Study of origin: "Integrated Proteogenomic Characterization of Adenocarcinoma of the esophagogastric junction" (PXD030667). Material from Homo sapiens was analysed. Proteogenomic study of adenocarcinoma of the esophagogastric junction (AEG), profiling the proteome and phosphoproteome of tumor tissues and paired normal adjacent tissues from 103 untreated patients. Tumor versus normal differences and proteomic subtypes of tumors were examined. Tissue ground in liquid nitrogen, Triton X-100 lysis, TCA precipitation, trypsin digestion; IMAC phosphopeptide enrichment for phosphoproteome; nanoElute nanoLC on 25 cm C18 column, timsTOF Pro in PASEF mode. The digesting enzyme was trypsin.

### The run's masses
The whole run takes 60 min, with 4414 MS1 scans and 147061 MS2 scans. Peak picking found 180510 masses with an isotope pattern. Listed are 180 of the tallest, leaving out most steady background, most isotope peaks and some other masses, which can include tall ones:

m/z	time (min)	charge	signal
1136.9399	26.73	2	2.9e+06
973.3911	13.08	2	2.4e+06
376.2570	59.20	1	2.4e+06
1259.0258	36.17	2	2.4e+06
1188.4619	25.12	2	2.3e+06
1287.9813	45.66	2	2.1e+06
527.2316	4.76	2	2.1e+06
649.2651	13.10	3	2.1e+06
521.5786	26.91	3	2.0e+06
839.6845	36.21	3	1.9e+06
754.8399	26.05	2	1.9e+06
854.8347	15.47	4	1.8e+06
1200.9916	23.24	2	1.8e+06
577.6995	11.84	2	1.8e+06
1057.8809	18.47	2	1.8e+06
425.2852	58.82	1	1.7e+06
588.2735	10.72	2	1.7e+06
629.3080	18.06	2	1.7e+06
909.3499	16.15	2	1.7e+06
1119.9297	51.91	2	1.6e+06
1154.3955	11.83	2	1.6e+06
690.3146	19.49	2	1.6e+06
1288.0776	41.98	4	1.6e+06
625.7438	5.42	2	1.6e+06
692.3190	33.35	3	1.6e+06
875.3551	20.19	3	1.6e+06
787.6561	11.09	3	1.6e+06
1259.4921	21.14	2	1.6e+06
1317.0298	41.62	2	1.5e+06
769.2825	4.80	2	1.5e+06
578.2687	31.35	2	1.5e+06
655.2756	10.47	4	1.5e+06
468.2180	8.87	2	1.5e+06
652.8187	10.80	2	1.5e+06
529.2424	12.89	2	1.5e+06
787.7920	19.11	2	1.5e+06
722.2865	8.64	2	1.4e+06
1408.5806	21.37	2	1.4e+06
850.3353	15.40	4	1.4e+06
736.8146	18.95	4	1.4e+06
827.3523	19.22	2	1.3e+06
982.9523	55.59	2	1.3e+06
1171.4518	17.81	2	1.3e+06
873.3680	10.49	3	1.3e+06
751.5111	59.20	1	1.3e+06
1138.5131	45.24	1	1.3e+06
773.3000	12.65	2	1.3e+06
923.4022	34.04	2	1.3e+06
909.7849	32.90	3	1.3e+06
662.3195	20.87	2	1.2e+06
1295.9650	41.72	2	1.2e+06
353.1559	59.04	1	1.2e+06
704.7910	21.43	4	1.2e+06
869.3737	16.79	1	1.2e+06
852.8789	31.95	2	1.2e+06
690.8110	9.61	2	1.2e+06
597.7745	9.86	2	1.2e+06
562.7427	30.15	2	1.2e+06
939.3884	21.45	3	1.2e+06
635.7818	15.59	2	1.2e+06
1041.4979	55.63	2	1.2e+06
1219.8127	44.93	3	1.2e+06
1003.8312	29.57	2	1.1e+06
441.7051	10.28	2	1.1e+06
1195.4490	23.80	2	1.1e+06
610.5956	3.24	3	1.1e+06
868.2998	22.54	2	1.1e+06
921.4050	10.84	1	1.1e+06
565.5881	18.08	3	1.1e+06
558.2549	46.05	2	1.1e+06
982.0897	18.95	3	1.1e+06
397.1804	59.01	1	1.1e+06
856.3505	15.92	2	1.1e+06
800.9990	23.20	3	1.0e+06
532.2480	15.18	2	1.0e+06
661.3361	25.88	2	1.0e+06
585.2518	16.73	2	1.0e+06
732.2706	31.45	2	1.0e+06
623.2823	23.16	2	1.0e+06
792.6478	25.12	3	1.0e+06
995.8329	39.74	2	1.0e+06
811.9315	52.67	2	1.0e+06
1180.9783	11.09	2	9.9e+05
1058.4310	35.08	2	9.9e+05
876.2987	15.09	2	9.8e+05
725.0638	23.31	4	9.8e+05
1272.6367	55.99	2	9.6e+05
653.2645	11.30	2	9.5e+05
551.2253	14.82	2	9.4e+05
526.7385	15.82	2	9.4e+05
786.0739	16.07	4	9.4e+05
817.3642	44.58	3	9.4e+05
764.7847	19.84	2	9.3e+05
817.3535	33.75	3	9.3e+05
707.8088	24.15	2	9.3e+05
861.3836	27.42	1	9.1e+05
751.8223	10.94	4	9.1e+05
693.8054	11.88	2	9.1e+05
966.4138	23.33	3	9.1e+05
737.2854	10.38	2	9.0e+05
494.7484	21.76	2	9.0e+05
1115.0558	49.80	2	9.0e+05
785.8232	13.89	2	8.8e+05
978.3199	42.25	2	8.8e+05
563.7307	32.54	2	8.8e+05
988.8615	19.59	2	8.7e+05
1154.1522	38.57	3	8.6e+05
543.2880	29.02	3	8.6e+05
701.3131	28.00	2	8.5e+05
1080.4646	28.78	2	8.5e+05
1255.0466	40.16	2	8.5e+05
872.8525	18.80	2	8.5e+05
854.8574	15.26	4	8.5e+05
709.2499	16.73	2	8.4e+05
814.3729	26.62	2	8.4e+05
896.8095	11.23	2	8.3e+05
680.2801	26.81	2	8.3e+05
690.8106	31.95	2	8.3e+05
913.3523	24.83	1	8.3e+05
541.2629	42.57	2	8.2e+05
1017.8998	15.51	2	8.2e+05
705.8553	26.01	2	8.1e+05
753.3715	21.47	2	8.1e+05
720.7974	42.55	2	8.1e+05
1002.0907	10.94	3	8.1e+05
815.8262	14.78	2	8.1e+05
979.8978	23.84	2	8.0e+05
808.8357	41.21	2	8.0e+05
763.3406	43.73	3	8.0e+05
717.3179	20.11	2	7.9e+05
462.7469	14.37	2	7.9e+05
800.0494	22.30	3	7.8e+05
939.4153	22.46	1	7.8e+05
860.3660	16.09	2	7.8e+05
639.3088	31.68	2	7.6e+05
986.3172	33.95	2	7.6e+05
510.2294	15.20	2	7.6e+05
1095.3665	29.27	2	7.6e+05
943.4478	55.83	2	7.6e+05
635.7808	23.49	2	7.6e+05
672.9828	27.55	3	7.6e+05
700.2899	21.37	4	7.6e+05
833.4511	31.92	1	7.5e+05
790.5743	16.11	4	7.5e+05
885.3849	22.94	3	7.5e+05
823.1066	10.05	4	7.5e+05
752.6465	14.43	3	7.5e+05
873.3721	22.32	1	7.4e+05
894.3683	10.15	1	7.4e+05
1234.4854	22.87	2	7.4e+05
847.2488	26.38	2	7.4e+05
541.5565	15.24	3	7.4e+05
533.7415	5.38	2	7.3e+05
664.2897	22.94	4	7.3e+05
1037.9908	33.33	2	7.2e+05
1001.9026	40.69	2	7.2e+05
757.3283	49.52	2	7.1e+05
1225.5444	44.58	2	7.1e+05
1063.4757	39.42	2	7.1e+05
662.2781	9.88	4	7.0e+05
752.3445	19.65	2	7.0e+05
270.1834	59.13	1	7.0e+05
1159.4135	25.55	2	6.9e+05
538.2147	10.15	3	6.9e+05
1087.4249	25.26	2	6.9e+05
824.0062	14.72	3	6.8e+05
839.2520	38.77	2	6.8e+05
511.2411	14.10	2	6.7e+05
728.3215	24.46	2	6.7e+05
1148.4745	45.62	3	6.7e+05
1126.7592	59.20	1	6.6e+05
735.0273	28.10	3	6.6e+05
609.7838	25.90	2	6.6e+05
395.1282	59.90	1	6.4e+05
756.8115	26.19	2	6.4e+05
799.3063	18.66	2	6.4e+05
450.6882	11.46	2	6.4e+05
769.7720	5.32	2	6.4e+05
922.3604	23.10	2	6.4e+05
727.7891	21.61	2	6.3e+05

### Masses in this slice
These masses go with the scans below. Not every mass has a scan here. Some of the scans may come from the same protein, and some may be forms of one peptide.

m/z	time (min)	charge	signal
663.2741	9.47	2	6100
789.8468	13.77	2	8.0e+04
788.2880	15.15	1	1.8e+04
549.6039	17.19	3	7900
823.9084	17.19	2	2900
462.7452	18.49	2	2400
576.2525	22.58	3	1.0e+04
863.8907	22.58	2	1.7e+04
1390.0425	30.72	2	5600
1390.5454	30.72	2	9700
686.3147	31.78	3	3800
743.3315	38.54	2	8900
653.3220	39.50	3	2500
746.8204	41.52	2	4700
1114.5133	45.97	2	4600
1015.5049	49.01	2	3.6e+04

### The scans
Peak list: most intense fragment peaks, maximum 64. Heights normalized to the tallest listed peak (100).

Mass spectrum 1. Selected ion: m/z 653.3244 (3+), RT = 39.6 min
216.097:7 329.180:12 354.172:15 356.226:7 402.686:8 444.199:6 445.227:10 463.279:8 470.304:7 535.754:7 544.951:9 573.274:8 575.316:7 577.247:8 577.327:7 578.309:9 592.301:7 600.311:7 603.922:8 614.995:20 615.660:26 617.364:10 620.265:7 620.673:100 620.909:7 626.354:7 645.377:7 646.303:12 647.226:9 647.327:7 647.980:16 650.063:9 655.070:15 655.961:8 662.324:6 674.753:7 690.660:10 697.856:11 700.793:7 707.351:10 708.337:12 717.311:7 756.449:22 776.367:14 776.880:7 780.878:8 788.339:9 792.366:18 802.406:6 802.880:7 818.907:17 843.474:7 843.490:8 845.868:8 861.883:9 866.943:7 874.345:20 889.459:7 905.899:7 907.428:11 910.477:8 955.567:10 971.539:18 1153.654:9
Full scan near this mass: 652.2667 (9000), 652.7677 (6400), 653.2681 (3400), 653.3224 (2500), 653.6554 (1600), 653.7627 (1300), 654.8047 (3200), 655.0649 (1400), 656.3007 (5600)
Fragment ions:
mz,ion
329.180,int. LSQ
354.172,y6^2+
356.226,b3
445.227,y8-H3PO4^2+
577.327,b11-H3PO4^2+
620.673,precursor-H3PO4^3+
626.354,b6-NH3
647.327,precursor-H2O^3+
707.351,y6
756.449,b7
776.367,y7-H3PO4
843.490,b8
874.345,y7
889.459,y8-H3PO4
971.539,b9
1153.654,b11-H3PO4
Match: KLNISSLSQLS(+79.97)PPNDHK [good, 90%]
Source protein: Formin-1 (FMN1, Q68DA7)

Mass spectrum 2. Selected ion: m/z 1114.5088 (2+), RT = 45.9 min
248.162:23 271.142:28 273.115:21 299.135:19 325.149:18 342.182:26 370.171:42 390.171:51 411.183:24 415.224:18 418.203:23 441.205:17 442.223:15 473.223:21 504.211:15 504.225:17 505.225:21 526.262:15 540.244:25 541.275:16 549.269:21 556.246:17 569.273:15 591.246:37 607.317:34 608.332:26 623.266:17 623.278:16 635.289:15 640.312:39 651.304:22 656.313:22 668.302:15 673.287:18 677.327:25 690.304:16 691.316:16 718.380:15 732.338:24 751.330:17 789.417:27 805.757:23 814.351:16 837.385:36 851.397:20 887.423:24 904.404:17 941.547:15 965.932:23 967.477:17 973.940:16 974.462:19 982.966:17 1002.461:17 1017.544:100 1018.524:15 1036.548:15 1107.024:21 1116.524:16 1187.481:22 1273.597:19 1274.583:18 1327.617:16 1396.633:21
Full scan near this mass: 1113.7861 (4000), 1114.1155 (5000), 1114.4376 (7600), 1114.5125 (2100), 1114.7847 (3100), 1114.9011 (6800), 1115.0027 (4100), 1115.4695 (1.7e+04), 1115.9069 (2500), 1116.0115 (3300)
Fragment ions:
mz,ion
390.171,y3
504.225,y4
591.246,y5
673.287,y6-NH3
690.304,y6
837.385,y7
904.404,b10
973.940,y20-NH3^2+
Match: YTPSGQAGAAASESLFVSNHAY [tentative, 60%] or something else [tentative, 40%]
Source protein: Fructose-bisphosphate aldolase A (ALDOA, P04075), if the peptide is right

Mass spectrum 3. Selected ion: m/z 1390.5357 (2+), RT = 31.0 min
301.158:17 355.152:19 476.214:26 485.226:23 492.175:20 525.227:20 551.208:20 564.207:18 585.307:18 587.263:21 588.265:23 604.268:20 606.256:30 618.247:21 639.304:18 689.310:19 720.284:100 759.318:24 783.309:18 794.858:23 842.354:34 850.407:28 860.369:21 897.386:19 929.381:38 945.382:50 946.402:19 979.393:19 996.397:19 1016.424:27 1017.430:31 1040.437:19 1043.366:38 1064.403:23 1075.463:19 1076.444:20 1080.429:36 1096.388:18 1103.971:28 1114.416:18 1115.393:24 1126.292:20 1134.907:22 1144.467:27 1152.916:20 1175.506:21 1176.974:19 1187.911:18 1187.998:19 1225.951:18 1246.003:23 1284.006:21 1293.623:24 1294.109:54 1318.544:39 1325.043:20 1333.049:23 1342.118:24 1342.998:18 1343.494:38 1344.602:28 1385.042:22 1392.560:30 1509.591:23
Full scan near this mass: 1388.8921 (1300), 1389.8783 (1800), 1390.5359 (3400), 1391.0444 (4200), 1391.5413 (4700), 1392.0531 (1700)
Fragment ions:
mz,ion
476.214,y4
587.263,b6
720.284,y6
759.318,b8
842.354,b9-H2O
860.369,b9
929.381,b10-H2O
945.382,y9-H2O
1016.424,y10-H2O
1017.430,y10-NH3
1076.444,b11
1144.467,y11-H2O
1152.916,y22-NH3^2+
1175.506,b12
1176.974,y23-H3PO4^2+
1225.951,y23^2+
1333.049,y25^2+
1343.494,y12
Match: DTLEGAGDTSEVM(+15.99)DT(+79.97)QAGSVDEEN(+0.98)GR [speculative, 35%] or something else [fair, 65%]
Source protein: Set1/Ash2 histone methyltransferase complex subunit ASH2 (ASH2L, Q9UBL3), if the peptide is right

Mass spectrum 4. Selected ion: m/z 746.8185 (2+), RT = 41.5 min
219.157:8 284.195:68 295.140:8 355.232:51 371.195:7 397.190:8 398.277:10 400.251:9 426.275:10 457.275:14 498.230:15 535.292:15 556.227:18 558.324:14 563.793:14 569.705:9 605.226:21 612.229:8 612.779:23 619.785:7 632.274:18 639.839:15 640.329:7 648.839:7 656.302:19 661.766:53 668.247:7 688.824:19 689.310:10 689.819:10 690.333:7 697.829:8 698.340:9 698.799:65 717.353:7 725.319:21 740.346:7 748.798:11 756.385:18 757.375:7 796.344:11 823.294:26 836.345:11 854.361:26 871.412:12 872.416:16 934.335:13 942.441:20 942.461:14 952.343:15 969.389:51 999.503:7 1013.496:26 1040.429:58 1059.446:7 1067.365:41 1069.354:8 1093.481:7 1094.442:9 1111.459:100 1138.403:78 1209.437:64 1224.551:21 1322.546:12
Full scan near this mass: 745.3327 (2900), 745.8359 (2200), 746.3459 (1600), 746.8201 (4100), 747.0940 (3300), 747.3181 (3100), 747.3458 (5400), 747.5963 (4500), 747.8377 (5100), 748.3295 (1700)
Fragment ions:
mz,ion
284.195,b3
355.232,b4
398.277,a5
400.251,y4-H3PO4
426.275,b5
457.275,y5-H3PO4
498.230,y4
556.227,y11-H3PO4^2+
558.324,y6-H3PO4
569.705,y10^2+
605.226,y11^2+
612.779,y12-H3PO4^2+
656.302,y6
661.766,y12^2+
697.829,precursor-H3PO4^2+
725.319,y7-H3PO4
823.294,y7
854.361,y8-H3PO4
934.335,y8-H2O
952.343,y8
969.389,y9-H3PO4
1040.429,y10-H3PO4
1067.365,y9
1111.459,y11-H3PO4
1138.403,y10
1209.437,y11
1224.551,y12-H3PO4
Match: GILAADES(+79.97)TGS(+79.97)IAK [good, 95%]
Source protein: Fructose-bisphosphate aldolase A (ALDOA, P04075)

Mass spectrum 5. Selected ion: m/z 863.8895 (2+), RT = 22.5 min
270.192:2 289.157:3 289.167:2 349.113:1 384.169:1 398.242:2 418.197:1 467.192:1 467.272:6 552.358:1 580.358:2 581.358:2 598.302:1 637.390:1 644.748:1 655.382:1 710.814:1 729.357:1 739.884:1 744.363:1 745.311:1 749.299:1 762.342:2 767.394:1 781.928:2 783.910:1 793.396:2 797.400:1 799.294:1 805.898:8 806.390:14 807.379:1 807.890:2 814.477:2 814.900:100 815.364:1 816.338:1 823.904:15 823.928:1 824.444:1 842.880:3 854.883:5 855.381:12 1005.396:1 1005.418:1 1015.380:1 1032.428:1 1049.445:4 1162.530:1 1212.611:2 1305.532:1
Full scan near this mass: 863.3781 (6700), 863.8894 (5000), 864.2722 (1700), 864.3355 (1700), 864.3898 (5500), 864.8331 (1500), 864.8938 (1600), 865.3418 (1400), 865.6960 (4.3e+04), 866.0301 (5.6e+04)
Fragment ions:
mz,ion
270.192,b2
289.157,y2
418.197,y3
467.272,b4-H3PO4
580.358,b5-H3PO4
637.390,b6-H3PO4
710.814,b12-H2O^2+
745.311,y6-NH3
762.342,y6
814.900,precursor-H3PO4^2+
854.883,precursor-H2O^2+
855.381,precursor-NH3^2+
1032.428,y9-NH3
1049.445,y9
1162.530,y10
Match: RLQS(+79.97)IGTENTEENR [firm, 99%]
Source protein: Fructose-bisphosphate aldolase A (ALDOA, P04075)

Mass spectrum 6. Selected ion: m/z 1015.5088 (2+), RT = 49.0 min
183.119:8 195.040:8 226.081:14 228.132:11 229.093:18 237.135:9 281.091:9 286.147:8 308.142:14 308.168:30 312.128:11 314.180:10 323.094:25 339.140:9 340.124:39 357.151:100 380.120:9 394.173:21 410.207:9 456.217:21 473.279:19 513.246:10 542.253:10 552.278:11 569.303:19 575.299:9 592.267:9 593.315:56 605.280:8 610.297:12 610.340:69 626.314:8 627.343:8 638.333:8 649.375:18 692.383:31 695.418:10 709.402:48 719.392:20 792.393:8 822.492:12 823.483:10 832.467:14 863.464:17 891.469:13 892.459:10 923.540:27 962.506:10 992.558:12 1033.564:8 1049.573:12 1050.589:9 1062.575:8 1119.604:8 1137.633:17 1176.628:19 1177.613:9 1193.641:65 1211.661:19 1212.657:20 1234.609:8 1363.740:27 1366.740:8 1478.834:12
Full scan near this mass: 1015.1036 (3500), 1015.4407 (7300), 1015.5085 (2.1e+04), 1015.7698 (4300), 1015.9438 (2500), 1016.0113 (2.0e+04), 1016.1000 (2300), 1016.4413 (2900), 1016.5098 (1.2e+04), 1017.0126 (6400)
Fragment ions:
mz,ion
228.132,int. QV
229.093,b2
237.135,int. VH
286.147,y2-NH3
308.168,int. VHA
339.140,b3-H2O
340.124,b3-NH3
357.151,b3
456.217,b4
473.279,y4
552.278,b5-NH3
569.303,b5
593.315,y5-NH3
610.340,y5
626.314,b6
692.383,y6-NH3
709.402,y6
822.492,y7
892.459,y17-H2O^2+
923.540,y8
992.558,y9-H3PO4
1049.573,y10-H3PO4
1193.641,y12-H3PO4
1234.609,y11
1363.740,y14-H3PO4
Match: NNQVLGIGSGS(+79.97)TIVHAVQR [good, 95%]
Source protein: Ribose-5-phosphate isomerase (RPIA, P49247)

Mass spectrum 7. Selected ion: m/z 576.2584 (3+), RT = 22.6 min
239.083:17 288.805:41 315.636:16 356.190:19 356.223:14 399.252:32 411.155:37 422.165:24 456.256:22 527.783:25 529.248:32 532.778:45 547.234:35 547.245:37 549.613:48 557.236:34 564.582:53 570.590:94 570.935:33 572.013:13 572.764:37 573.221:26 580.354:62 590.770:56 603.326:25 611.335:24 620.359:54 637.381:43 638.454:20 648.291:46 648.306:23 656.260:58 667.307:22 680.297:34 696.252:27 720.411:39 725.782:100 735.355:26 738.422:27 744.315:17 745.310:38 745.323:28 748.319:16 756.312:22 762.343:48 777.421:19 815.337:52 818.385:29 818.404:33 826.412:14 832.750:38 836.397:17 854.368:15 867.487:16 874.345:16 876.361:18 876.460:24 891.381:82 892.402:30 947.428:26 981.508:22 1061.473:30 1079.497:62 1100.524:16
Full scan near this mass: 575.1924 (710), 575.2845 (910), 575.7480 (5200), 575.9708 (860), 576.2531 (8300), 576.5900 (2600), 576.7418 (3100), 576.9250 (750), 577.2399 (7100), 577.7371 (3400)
Fragment ions:
mz,ion
547.234,b4-H2O
547.245,y4
570.590,precursor-NH3^3+
572.764,y10-H2O^2+
580.354,b5-H3PO4
590.770,b10^2+
637.381,b6-H3PO4
648.291,y5
656.260,y11-H2O^2+
680.297,y12-H3PO4^2+
735.355,b6
738.422,b7-H3PO4
744.315,y6-H2O
745.310,y6-NH3
762.343,y6
818.385,b7-H2O
836.397,b7
874.345,y7-NH3
891.381,y7
947.428,b8-H2O
981.508,b9-H3PO4
1061.473,b9-H2O
1079.497,b9
Match: RLQS(+79.97)IGTENTEENR [firm, 99%]
Source protein: Fructose-bisphosphate aldolase A (ALDOA, P04075)

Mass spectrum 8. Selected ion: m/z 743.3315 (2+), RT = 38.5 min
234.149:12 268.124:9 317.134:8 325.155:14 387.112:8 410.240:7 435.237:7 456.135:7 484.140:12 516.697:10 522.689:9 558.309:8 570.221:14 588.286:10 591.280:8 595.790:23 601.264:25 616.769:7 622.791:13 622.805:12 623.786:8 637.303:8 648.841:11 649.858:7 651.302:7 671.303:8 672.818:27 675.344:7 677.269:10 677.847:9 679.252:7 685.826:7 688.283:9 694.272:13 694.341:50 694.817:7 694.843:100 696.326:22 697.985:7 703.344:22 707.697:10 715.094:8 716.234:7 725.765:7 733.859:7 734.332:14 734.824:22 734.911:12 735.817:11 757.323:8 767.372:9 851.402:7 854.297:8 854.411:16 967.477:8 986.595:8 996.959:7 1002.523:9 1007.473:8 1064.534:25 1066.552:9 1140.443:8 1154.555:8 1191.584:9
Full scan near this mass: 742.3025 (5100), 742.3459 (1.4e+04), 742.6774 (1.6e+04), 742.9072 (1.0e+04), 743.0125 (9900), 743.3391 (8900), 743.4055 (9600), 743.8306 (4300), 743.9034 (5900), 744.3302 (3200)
Fragment ions:
mz,ion
234.149,y2
317.134,b2
456.135,a3
484.140,b3
558.309,y5-NH3
570.221,b9^2+
694.272,b5
694.341,precursor-H3PO4^2+
734.332,precursor-H2O^2+
734.824,precursor-NH3^2+
854.297,b6
1002.523,y9
1154.555,b10-H3PO4
Match: RC(+57.02)S(+79.97)PLC(+57.02)GLDLSK [firm, 99%]
Source protein: Hypermethylated in cancer 1 protein (HIC1, Q14526)

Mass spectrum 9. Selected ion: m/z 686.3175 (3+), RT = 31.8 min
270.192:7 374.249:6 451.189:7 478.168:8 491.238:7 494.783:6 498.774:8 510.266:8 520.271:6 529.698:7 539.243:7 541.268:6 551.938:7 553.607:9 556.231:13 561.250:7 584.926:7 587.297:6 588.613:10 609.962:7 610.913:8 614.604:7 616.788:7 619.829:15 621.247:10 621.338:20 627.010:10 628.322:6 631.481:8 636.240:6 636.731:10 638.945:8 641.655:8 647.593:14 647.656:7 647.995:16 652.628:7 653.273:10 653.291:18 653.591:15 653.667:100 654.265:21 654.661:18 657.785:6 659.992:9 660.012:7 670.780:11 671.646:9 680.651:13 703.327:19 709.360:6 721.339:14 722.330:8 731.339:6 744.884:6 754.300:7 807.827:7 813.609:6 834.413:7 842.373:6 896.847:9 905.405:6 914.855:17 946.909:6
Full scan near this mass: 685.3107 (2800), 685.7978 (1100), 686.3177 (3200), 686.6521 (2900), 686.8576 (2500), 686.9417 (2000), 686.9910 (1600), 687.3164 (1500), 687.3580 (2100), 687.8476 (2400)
Fragment ions:
mz,ion
270.192,b2
587.297,y5-NH3
619.829,y11^2+
621.247,b10^2+
653.667,precursor-H3PO4^3+
670.780,b11^2+
680.651,precursor-NH3^3+
703.327,y12^2+
721.339,b6-H3PO4
905.405,b15^2+
Match: RIS(+79.97)SKS(+79.97)PGHMVILDQTK [tentative, 50%] or RISS(+79.97)KS(+79.97)PGHMVILDQTK [speculative, 35%]
Positional isomers that this scan does not fully resolve.
Source protein: SAFB-like transcription modulator (SLTM, Q9NWH9)

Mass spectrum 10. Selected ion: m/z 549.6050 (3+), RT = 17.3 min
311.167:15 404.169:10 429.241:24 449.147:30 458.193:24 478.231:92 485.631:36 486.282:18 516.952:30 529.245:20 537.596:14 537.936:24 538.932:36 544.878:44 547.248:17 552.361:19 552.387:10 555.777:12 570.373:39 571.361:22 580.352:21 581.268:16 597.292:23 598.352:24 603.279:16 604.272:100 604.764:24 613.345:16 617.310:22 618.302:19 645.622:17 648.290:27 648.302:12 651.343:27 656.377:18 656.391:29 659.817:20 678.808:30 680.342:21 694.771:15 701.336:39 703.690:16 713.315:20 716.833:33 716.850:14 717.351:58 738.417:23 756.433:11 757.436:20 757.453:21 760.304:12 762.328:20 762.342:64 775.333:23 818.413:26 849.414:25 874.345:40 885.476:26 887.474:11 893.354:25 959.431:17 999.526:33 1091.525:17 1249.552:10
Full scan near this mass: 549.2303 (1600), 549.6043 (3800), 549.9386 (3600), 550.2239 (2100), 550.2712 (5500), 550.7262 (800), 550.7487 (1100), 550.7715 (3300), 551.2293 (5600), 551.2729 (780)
Relative to scan 7, the neutral mass is about 79.96 Da lighter. Shared peaks include scan 7's y4, y5 and y6. Moved by the same mass: scan 7's b7 to 756.433, b9 to 999.526.
Fragment ions:
mz,ion
529.245,y4-H2O
547.248,y4
580.352,b5-H2O
648.290,y5
738.417,b7-H2O
756.433,b7
762.342,y6
874.345,y7-NH3
885.476,b8
999.526,b9
1249.552,y11
Match: RLQSIGTENTEENR [good, 90%]
Source protein: Fructose-bisphosphate aldolase A (ALDOA, P04075)

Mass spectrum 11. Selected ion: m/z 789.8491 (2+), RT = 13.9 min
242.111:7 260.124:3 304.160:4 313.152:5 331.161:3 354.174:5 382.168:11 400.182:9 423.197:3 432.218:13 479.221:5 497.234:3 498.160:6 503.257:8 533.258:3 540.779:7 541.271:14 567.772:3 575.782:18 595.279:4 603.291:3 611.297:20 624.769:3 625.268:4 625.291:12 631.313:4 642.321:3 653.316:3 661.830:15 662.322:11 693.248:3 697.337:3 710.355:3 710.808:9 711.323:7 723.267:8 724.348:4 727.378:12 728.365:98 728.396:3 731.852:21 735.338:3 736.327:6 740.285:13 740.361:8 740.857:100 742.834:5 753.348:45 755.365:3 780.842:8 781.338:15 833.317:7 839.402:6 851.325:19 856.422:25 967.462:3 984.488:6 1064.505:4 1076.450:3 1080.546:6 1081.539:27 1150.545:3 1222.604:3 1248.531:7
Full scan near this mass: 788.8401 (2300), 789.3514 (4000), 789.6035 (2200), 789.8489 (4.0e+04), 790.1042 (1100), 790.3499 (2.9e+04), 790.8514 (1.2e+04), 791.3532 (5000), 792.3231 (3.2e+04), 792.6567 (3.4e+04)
Fragment ions: none made
Match: unknown

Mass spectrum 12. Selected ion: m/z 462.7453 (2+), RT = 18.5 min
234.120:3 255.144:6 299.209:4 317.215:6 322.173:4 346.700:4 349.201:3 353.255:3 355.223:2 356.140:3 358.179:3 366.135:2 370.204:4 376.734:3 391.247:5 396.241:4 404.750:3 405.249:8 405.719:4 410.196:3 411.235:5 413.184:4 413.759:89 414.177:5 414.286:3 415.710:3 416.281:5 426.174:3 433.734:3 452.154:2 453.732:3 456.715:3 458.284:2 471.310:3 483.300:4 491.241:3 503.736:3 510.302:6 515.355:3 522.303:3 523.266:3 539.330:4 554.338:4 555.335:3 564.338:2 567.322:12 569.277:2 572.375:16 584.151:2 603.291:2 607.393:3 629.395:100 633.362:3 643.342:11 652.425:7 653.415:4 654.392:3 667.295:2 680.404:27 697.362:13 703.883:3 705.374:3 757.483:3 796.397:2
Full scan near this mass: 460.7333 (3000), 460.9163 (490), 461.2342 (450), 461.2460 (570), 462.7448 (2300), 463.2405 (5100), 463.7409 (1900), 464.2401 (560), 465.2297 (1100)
Fragment ions:
mz,ion
255.144,b3-H3PO4
317.215,y3
411.235,b5-H3PO4
413.759,precursor-H3PO4^2+
416.281,y4
453.732,precursor-H2O^2+
510.302,b6-H3PO4
515.355,y5
555.335,y6-NH3
567.322,b7-H3PO4
572.375,y6
629.395,y7
680.404,b8-H3PO4
757.483,y8
Match: S(+79.97)KGGVVGIK [firm, 99%]
Source protein: Fructose-bisphosphate aldolase A (ALDOA, P04075)

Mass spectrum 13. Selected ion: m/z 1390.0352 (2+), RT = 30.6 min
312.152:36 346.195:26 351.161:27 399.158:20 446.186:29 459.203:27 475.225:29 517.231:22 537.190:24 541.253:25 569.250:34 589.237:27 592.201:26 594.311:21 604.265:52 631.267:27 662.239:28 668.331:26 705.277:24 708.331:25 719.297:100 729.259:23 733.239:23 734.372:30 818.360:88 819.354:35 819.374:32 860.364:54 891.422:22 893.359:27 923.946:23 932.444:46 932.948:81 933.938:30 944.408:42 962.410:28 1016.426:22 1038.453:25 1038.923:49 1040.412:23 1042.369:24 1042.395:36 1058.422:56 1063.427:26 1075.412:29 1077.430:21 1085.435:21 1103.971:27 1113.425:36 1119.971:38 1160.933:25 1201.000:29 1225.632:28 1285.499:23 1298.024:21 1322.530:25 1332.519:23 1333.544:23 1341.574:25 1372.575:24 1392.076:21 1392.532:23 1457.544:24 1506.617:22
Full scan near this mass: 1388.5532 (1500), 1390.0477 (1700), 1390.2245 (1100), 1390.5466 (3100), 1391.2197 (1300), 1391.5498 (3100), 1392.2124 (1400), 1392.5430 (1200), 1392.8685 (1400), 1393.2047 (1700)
Fragment ions:
mz,ion
312.152,b3-H2O
459.203,b4
475.225,y4
569.250,b6-H2O
604.265,y5
719.297,y6
818.360,y7
860.364,b9
944.408,y9-H3PO4
1042.395,y9
1058.422,b11-H2O
1113.425,y10
1160.933,y22^2+
1322.530,b13
1332.519,y25^2+
1457.544,y13
1506.617,y14-H3PO4
Match: DTLEGAGDTSEVM(+15.99)DTQAGS(+79.97)VDEENGR [good, 90%]
Source protein: Set1/Ash2 histone methyltransferase complex subunit ASH2 (ASH2L, Q9UBL3)

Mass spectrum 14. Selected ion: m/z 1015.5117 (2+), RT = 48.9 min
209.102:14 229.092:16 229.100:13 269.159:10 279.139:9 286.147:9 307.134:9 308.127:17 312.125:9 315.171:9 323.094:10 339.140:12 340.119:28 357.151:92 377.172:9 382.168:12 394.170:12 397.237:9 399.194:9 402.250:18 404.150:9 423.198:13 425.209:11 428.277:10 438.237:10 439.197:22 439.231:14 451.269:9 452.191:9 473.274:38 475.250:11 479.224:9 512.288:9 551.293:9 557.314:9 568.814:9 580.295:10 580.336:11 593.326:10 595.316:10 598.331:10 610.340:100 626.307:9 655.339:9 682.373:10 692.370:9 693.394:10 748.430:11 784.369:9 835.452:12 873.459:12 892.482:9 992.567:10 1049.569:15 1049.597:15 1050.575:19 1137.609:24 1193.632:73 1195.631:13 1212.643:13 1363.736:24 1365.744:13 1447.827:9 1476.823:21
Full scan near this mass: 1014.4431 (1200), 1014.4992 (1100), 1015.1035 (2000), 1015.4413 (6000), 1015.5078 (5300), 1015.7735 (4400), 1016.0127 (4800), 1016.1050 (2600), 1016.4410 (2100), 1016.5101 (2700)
Fragment ions:
mz,ion
209.102,int. HA
229.092,b2
286.147,y2-NH3
339.140,b3-H2O
340.119,b3-NH3
357.151,b3
402.250,y3
439.197,b4-NH3
473.274,y4
551.293,b5-H2O
568.814,y11-H3PO4^2+
610.340,y5
682.373,y14-H3PO4^2+
992.567,y9-H3PO4
1049.597,y10-H3PO4
1193.632,y12-H3PO4
1363.736,y14-H3PO4
1476.823,y15-H3PO4
Match: NNQVLGIGSGS(+79.97)TIVHAVQR [tentative, 50%] or NNQVLGIGSGST(+79.97)IVHAVQR [tentative, 45%]
Positional isomers that this scan does not fully resolve.
Source protein: Ribose-5-phosphate isomerase (RPIA, P49247)

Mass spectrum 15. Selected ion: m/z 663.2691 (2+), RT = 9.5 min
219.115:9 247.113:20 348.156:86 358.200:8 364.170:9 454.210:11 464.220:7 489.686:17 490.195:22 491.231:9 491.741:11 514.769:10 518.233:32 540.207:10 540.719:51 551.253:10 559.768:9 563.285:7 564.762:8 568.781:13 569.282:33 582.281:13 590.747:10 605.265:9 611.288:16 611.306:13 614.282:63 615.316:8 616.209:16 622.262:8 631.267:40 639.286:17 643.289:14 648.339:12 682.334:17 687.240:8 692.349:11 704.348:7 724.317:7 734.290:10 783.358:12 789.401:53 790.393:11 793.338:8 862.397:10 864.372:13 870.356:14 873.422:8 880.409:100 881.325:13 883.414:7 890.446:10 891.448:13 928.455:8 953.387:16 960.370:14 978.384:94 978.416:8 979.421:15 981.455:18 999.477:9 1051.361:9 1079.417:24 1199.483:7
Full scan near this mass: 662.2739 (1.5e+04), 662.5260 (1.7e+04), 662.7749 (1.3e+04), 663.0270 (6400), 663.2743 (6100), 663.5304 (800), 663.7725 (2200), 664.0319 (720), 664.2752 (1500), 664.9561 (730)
Fragment ions:
mz,ion
219.115,a2
247.113,b2
348.156,b3
358.200,y3-H3PO4
489.686,y8^2+
491.231,y9-H3PO4^2+
518.233,y4-H3PO4
540.207,y9^2+
611.288,a6
614.282,precursor-H3PO4^2+
616.209,y4
631.267,precursor-CH4SO^2+
639.286,b6
687.240,y5
783.358,y7-H3PO4
870.356,b8
880.409,y8-H3PO4
881.325,y7
953.387,b9-H3PO4
960.370,y8-H2O
978.384,y8
981.455,y9-H3PO4
1051.361,b9
1079.417,y9
Match: M(+15.99)VTPGHAC(+57.02)T(+79.97)QK [firm, 99%]
Source protein: Fructose-bisphosphate aldolase A (ALDOA, P04075)

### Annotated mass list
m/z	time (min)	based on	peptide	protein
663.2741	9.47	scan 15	M(+15.99)VTPGHAC(+57.02)T(+79.97)QK	ALDOA
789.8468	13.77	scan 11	unlabelled	-
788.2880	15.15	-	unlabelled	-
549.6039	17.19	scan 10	RLQSIGTENTEENR	ALDOA
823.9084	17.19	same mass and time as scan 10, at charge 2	RLQSIGTENTEENR	ALDOA
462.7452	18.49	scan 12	S(+79.97)KGGVVGIK	ALDOA
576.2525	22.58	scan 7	RLQS(+79.97)IGTENTEENR	ALDOA
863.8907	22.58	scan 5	RLQS(+79.97)IGTENTEENR	ALDOA
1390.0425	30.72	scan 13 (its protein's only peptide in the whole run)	DTLEGAGDTSEVM(+15.99)DTQAGS(+79.97)VDEENGR	ASH2L (rests on one peptide)
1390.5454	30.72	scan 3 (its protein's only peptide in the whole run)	DTLEGAGDTSEVM(+15.99)DT(+79.97)QAGSVDEEN(+0.98)GR (only a guess)	ASH2L, if the peptide is right (rests on one peptide)
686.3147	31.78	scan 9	RIS(+79.97)SKS(+79.97)PGHMVILDQTK (site uncertain)	SLTM
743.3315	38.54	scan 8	RC(+57.02)S(+79.97)PLC(+57.02)GLDLSK	HIC1
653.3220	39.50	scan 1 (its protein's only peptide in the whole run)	KLNISSLSQLS(+79.97)PPNDHK	FMN1 (rests on one peptide)
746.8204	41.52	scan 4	GILAADES(+79.97)TGS(+79.97)IAK	ALDOA
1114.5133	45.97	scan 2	YTPSGQAGAAASESLFVSNHAY (uncertain)	ALDOA, if the peptide is right
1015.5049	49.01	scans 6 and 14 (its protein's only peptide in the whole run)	NNQVLGIGSGS(+79.97)TIVHAVQR	RPIA (rests on one peptide)

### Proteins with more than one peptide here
- Scans 4, 5, 7, 10, 12 and 15: 4 peptides of Fructose-bisphosphate aldolase A (ALDOA, P04075). These scans cover residues 29-56, 100-108 and 233-243 of its 364 residues. Scan 2 may belong here too.